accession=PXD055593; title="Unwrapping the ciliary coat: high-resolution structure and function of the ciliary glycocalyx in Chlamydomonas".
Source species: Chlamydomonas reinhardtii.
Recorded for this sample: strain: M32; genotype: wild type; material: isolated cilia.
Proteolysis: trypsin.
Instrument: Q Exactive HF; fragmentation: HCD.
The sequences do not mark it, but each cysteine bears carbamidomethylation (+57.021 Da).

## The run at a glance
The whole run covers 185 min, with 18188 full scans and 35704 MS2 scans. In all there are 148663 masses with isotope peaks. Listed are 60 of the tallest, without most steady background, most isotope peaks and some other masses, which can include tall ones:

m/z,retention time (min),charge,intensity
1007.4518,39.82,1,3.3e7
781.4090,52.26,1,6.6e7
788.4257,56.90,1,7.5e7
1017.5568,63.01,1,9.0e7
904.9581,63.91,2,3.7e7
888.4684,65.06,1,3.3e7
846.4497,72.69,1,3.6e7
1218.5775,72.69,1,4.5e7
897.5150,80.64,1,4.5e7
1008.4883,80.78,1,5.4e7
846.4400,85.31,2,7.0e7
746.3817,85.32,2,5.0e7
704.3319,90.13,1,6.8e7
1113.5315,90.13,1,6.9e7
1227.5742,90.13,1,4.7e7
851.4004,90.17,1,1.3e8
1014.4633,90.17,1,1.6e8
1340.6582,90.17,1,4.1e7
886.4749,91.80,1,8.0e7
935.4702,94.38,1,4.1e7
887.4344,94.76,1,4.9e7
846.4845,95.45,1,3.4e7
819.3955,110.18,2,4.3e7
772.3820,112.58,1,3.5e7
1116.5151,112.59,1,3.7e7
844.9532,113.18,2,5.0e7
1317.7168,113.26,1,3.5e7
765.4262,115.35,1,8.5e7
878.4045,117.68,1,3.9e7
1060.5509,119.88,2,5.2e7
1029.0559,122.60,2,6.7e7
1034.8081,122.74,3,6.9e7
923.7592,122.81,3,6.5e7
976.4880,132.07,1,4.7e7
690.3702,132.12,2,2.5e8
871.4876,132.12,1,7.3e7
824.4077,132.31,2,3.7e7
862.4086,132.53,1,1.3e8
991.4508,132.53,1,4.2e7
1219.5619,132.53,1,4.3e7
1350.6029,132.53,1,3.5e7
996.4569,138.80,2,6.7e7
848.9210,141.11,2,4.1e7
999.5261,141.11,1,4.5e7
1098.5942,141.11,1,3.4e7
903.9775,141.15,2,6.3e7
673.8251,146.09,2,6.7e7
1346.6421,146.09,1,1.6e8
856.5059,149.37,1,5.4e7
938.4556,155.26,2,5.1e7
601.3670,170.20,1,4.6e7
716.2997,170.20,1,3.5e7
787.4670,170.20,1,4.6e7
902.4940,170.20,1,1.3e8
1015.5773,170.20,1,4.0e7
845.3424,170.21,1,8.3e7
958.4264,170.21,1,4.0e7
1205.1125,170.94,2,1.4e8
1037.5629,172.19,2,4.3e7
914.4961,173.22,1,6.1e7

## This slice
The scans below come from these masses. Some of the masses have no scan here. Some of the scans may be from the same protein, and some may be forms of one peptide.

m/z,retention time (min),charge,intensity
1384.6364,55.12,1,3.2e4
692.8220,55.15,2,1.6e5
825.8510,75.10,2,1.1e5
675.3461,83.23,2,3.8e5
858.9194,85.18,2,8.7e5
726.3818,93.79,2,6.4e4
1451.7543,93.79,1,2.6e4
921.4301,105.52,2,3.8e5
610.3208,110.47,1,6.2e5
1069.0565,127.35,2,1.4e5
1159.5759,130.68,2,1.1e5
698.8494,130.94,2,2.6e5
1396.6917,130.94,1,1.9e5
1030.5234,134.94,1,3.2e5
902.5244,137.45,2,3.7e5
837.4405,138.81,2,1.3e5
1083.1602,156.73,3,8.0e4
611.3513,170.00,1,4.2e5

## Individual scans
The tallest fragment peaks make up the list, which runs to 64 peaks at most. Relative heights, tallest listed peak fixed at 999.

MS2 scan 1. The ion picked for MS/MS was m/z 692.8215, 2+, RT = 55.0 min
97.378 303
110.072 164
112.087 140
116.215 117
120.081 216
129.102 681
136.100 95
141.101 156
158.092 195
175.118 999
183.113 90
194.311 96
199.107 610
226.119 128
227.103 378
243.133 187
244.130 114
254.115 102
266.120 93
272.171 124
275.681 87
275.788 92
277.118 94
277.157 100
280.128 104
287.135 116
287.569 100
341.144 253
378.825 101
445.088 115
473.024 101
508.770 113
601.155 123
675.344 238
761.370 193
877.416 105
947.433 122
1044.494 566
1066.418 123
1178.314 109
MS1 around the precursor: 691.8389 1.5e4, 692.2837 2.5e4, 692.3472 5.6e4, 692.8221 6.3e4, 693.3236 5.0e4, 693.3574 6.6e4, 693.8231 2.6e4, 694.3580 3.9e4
Identified fragments: y1 +R at 175.12, y6 at 761.37, y8 +AD at 947.43, y9 +P at 1044.49, b2 +PE at 227.10, b3 +N at 341.14, y1-NH3 at 158.09, a2 at 199.11, imm. R-NH3 at 112.09
Top hit: PENPADQEESLR 0.85

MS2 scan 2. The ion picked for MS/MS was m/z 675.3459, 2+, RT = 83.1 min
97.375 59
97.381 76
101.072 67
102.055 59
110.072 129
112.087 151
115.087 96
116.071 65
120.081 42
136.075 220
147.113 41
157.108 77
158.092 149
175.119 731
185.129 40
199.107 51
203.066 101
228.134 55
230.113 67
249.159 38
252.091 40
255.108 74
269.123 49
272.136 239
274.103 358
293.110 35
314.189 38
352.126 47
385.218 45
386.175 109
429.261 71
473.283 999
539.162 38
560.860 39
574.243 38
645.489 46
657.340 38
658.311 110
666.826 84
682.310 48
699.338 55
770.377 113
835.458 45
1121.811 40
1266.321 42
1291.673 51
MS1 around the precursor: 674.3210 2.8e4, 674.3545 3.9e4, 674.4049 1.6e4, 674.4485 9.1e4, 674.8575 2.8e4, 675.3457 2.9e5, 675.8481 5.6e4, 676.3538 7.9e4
Identified fragments: y1 +R at 175.12, y7 at 835.46, b3 +RND at 386.18, b6 +ELA at 699.34, b7 +A at 770.38, y1-H2O at 157.11, y1-NH3 at 158.09, b6-NH3 at 682.31, precursor-NH3^2+ at 666.83, imm. E at 102.06, imm. R-NH3 at 112.09, imm. Y at 136.08
Top hit: RNDELAALYER 0.75

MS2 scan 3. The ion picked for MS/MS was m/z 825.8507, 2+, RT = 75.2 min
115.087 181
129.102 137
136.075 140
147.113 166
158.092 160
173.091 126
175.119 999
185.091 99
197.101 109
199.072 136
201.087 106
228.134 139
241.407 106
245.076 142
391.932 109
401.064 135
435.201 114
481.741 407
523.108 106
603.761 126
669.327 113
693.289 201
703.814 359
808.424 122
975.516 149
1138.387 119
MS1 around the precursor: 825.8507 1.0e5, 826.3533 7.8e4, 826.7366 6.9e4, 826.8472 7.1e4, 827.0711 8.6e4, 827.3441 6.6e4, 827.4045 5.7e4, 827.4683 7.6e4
Identified fragments: y1 +R at 175.12, y3 +ME at 435.20, y5 +EE at 693.29, y7^2+ +RI at 481.74, y11^2+ at 703.81, b2 +ED at 245.08, y1-NH3 at 158.09, int. AE-CO at 173.09, int. AE at 201.09
Top hit: EDAEEDRIEEMER 0.85

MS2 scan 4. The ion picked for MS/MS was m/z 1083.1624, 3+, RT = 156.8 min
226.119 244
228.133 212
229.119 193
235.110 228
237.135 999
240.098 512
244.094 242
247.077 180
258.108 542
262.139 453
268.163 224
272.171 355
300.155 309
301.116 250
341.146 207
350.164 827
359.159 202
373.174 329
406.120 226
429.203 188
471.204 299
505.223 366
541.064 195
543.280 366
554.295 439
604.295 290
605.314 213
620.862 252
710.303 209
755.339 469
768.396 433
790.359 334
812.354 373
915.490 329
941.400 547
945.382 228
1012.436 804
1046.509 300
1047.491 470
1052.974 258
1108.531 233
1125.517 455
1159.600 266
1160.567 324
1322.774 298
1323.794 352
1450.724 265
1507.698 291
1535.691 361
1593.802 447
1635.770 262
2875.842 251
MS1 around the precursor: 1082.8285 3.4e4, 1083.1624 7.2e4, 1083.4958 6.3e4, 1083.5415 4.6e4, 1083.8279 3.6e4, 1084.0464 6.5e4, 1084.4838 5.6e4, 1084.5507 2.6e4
Identified fragments: y2 +DK at 262.14, y4 +NE at 505.22, y5 +V at 604.30, y7 +AD at 790.36, y9 +KE at 1047.49, y10 +I at 1160.57, y13 +EDM at 1535.69, b2 +HV at 237.14, b6 at 755.34, b7 +G at 812.35, b8 +E at 941.40, b8^2+ at 471.20, b9 +A at 1012.44, b10 +L at 1125.52, y3-H2O at 373.17, y18-NH3^2+ at 1052.97, b3-H2O at 350.16, int. NL at 228.13, int. EV at 229.12, int. EQ-H2O at 240.10, int. NE at 244.09, int. DM at 247.08, int. EQ at 258.11, int. LGE at 300.16, int. TEQ-H2O at 341.15, int. TEQ at 359.16, int. MCN at 406.12
Top hit: HVMCNLGEALTEQEVEDMIKEADVNEDK as its M+1 isotope 0.85

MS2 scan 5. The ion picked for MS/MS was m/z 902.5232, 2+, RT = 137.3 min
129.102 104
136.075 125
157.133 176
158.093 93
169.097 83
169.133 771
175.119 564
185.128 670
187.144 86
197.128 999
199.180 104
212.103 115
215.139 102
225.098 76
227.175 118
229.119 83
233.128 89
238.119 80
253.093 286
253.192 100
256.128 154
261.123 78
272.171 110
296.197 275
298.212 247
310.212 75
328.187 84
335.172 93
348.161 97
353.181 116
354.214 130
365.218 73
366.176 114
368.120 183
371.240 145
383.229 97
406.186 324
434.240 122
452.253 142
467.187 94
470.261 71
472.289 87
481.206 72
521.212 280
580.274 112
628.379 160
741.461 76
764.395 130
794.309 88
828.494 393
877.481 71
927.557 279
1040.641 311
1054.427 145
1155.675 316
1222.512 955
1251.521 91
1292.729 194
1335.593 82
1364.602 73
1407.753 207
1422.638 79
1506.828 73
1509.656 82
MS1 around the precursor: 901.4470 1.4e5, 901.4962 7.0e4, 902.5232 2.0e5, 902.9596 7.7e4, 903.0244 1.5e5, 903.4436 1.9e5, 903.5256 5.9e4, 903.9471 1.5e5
Identified fragments: y1 +R at 175.12, y3 +PV at 371.24, y4 +T at 472.29, y6 +GV at 628.38, y7 +L at 741.46, y8 +S at 828.49, y9 +V at 927.56, y10 +L at 1040.64, y11 +D at 1155.68, y12 +H at 1292.73, y13 +D at 1407.75, y14 +V at 1506.83, b2 +LA at 185.13, b3 +L at 298.21, b7 at 764.40, b8 +L at 877.48, y1-NH3 at 158.09, y3-NH3 at 354.21, a2 at 157.13, int. LVD at 328.19, int. HDL at 366.18, int. DHD at 368.12, int. VDHD at 467.19, int. DHDL at 481.21
Top hit: LALVDHDLVSLGVTPVR 0.99

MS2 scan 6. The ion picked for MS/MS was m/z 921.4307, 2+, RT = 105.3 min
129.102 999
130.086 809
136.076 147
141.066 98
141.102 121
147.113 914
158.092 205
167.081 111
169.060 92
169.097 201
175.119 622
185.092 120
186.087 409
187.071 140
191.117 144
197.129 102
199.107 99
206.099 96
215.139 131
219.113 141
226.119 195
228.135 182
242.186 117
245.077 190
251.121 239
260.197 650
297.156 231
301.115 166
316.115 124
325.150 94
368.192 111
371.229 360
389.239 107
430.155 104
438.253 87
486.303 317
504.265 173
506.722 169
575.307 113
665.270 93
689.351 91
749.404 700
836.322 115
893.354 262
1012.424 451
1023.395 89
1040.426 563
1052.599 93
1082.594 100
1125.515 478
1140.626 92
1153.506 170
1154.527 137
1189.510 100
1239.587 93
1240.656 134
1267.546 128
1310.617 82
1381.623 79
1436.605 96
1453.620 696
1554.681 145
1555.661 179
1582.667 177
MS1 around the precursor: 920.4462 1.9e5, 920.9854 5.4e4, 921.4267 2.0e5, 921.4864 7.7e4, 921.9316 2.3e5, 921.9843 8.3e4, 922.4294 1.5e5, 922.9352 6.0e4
Identified fragments: y1 +K at 147.11, y2 +L at 260.20, y3 +E at 389.24, y4 +D at 504.27, y5 +A at 575.31, y6 +N at 689.35, b5 at 665.27, b7 +GN at 836.32, b8 +G at 893.35, b9 +F at 1040.43, b10 +I at 1153.51, b11 +N at 1267.55, b13 +AD at 1453.62, b14 +E at 1582.67, y1-H2O at 129.10, y1-NH3 at 130.09, y2-H2O at 242.19, y3-H2O at 371.23, b9-NH3 at 1023.40, b13-NH3 at 1436.61, a2 at 251.12, a9 at 1012.42, a10 at 1125.52, int. NAD at 301.12, int. ADE at 316.12, int. NADE at 430.16
Top hit: MFDRDGNGFINADELK 0.99

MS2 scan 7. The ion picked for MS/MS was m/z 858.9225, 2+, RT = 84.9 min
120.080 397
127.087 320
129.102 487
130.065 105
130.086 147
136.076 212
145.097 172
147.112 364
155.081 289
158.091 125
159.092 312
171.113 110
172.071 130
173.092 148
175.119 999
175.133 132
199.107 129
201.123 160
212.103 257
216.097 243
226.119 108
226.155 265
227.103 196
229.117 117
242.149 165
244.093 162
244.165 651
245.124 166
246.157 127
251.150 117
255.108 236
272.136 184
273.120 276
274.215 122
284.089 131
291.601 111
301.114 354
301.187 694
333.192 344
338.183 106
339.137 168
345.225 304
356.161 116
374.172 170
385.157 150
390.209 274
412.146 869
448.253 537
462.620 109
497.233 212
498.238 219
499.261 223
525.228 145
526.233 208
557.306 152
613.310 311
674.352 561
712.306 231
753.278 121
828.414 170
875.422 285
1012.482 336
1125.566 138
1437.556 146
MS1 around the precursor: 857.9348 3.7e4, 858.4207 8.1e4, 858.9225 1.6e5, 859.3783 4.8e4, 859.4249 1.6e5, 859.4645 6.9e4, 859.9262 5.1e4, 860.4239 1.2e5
Identified fragments: y1 +K at 147.11, y2 +P at 244.17, y3 +G at 301.19, y4 +F at 448.25, y6 +PE at 674.35, y8 +SN at 875.42, y9 +H at 1012.48, y10 +L at 1125.57, b2 +AT at 173.09, y1-H2O at 129.10, y1-NH3 at 130.09, y2-H2O at 226.16, y9-NH3^2+ at 498.24, b2-H2O at 155.08, b3-H2O at 212.10, a2 at 145.10, int. TGN-H2O at 255.11, int. TGN at 273.12, int. LHS at 338.18, int. PEF-H2O at 356.16, int. PEF at 374.17, imm. F at 120.08
Top hit: ATGNTFLHSNPEFGPK 0.99

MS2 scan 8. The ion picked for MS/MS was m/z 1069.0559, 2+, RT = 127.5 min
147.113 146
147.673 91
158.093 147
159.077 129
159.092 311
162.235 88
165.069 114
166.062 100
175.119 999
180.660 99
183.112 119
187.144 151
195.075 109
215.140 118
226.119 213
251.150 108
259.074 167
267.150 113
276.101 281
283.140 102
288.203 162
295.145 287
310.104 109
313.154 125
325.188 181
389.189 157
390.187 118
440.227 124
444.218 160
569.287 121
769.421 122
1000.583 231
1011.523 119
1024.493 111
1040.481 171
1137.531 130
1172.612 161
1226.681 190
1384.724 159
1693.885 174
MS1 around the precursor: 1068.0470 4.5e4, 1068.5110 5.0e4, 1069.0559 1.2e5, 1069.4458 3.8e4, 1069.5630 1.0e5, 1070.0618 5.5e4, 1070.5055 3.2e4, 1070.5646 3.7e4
Identified fragments: y1 +R at 175.12, y2 +L at 288.20, y9 at 1000.58, y11 +PE at 1226.68, y15 at 1693.89, y18^2+ +ATR at 1011.52, b4 at 444.22, b10 at 1137.53, y1-NH3 at 158.09, a2 at 159.08, int. TL-CO at 187.14, int. TL at 215.14, int. PQ at 226.12, imm. W at 159.09
Top hit: DATRPPSWPEPQSISVTLR 0.90

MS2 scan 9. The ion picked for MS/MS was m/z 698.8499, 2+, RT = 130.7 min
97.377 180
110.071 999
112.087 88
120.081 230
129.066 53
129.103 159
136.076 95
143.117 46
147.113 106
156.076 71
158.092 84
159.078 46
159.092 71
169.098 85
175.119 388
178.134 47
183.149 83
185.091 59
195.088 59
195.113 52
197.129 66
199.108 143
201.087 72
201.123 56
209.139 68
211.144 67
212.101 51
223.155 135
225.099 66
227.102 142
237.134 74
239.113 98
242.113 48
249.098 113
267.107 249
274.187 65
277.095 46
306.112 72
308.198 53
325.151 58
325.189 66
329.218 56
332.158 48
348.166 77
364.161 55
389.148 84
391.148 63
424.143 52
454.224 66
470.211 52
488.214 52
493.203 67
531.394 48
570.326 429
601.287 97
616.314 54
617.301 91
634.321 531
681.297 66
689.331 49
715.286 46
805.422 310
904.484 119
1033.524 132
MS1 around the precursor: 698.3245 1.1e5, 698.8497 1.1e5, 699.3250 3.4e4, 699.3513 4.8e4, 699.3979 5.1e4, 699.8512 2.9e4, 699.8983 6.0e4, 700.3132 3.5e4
Identified fragments: y1 +R at 175.12, y2 +V at 274.19, y7 at 805.42, y8 +V at 904.48, y9 +E at 1033.52, b2 +PE at 227.10, b3 +H at 364.16, b4 +E at 493.20, b6 +VP at 689.33, y1-NH3 at 158.09, a2 at 199.11, int. PSF at 332.16, imm. H at 110.07, imm. R-NH3 at 112.09, imm. F at 120.08
Top hit: PEHEVPSFAEVR 0.99

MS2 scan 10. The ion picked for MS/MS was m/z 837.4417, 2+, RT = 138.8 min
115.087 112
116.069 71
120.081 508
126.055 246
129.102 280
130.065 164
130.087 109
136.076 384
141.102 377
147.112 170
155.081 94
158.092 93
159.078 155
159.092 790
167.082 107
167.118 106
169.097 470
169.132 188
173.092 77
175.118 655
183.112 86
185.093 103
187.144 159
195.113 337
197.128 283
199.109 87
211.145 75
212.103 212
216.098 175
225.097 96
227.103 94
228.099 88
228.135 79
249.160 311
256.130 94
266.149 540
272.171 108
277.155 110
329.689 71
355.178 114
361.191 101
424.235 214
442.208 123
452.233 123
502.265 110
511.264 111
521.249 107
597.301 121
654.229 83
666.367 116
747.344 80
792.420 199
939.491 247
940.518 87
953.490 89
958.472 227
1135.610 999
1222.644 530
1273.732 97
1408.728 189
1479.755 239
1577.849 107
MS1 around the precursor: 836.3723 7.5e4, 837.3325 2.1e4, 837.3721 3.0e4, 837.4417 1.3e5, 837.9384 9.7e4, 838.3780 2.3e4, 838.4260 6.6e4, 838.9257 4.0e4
Identified fragments: y1 +R at 175.12, y8 at 792.42, y9 +F at 939.49, y11 +PV at 1135.61, y12 +S at 1222.64, y13 +W at 1408.73, y14 +A at 1479.76, b2 +PP at 195.11, b3 +A at 266.15, b4 +W at 452.23, b9 at 953.49, y1-NH3 at 158.09, y10-NH3^2+ at 511.26, b5-H2O at 521.25, a2 at 167.12, a4 at 424.24, int. PA-CO at 141.10, int. AS at 159.08, int. SP-H2O at 167.08, int. PA at 169.10, int. PV-CO at 169.13, int. SP at 185.09, int. PV at 197.13, int. PAW at 355.18, int. PAWS at 442.21, int. PVFAS at 502.27, imm. F at 120.08, imm. W at 159.09
Top hit: PPAWSPVFASASVTTR 0.99

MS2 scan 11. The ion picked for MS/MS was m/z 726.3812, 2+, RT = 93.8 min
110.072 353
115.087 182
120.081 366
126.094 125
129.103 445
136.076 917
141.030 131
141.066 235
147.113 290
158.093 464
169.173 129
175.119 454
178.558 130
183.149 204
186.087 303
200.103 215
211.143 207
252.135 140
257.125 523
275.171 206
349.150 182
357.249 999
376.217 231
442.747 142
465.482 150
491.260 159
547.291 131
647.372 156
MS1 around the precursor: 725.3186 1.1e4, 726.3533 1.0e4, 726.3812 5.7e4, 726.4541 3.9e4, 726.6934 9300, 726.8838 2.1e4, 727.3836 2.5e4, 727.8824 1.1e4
Identified fragments: y1 +K at 147.11, y3 +GA at 275.17, y4 +T at 376.22, y7 +SLA at 647.37, b2 +NA at 186.09, b3 +Y at 349.15, y1-H2O at 129.10, a2 at 158.09, imm. Y at 136.08
Top hit: NAYGNTALSLATGAK 0.90

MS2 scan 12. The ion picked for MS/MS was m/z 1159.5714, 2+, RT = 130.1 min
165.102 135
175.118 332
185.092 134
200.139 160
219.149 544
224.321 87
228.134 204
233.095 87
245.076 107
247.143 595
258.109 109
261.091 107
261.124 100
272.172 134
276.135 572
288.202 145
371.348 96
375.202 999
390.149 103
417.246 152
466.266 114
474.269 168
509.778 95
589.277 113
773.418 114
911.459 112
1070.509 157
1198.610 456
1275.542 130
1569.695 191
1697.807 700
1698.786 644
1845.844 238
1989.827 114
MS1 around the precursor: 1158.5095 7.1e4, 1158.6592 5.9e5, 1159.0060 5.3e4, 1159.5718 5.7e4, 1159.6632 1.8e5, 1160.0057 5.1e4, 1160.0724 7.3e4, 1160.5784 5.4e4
Identified fragments: y4 at 466.27, y8 at 911.46, y10 +MR at 1198.61, y15 at 1697.81, b2 +VF at 247.14, b3 +Q at 375.20, b4 +V at 474.27, a2 at 219.15, int. QV-CO at 200.14, int. QV at 228.13, int. PY at 261.12, int. FQ at 276.14
Top hit: VFQVFPESADMRPYGQATFK 0.90

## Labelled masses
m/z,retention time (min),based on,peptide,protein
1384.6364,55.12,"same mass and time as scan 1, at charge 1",PENPADQEESLR,EF-hand domain-containing protein (A0A2K3DXK0)
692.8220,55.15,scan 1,PENPADQEESLR,EF-hand domain-containing protein (A0A2K3DXK0)
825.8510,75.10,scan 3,EDAEEDRIEEMER,FAP120
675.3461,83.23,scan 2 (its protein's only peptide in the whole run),RNDELAALYER (uncertain),"CFAP58, if the peptide is right (rests on one peptide)"
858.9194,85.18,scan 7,ATGNTFLHSNPEFGPK,CFAP65
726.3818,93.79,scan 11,NAYGNTALSLATGAK,FAP120
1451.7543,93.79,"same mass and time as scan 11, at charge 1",NAYGNTALSLATGAK,FAP120
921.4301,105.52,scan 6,MFDRDGNGFINADELK,EF-hand domain-containing protein (A0A2K3DXK0)
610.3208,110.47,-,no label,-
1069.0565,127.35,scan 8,DATRPPSWPEPQSISVTLR,CFAP65
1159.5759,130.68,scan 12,VFQVFPESADMRPYGQATFK,CFAP65
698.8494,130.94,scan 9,PEHEVPSFAEVR,CFAP65
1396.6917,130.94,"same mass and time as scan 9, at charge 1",PEHEVPSFAEVR,CFAP65
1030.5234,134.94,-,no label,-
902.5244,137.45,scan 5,LALVDHDLVSLGVTPVR,CFAP65
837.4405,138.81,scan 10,PPAWSPVFASASVTTR,RSP6
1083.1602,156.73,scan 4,HVMCNLGEALTEQEVEDMIKEADVNEDK as its M+1 isotope,EF-hand domain-containing protein (A0A2K3DXK0)
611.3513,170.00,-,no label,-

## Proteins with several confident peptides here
- Scans 1, 4 and 6: 3 peptides of EF-hand domain-containing protein (CHLRE_03g178350v5, A0A2K3DXK0). These scans cover residues 84-95 and 100-143 of its 157 residues.
- Scans 3 and 11: 2 peptides of Axonemal inner arm dynein I1/f subunit (FAP120, A8I2N3). These scans cover residues 155-169 and 231-243 of its 294 residues.
- Scans 5, 7, 8, 9 and 12: 5 peptides of Cilia- and flagella-associated protein 65 (CFAP65, A8JFU2). These scans cover residues 545-564, 610-625, 1444-1460, 1671-1689 and 1995-2006 of its 2118 residues.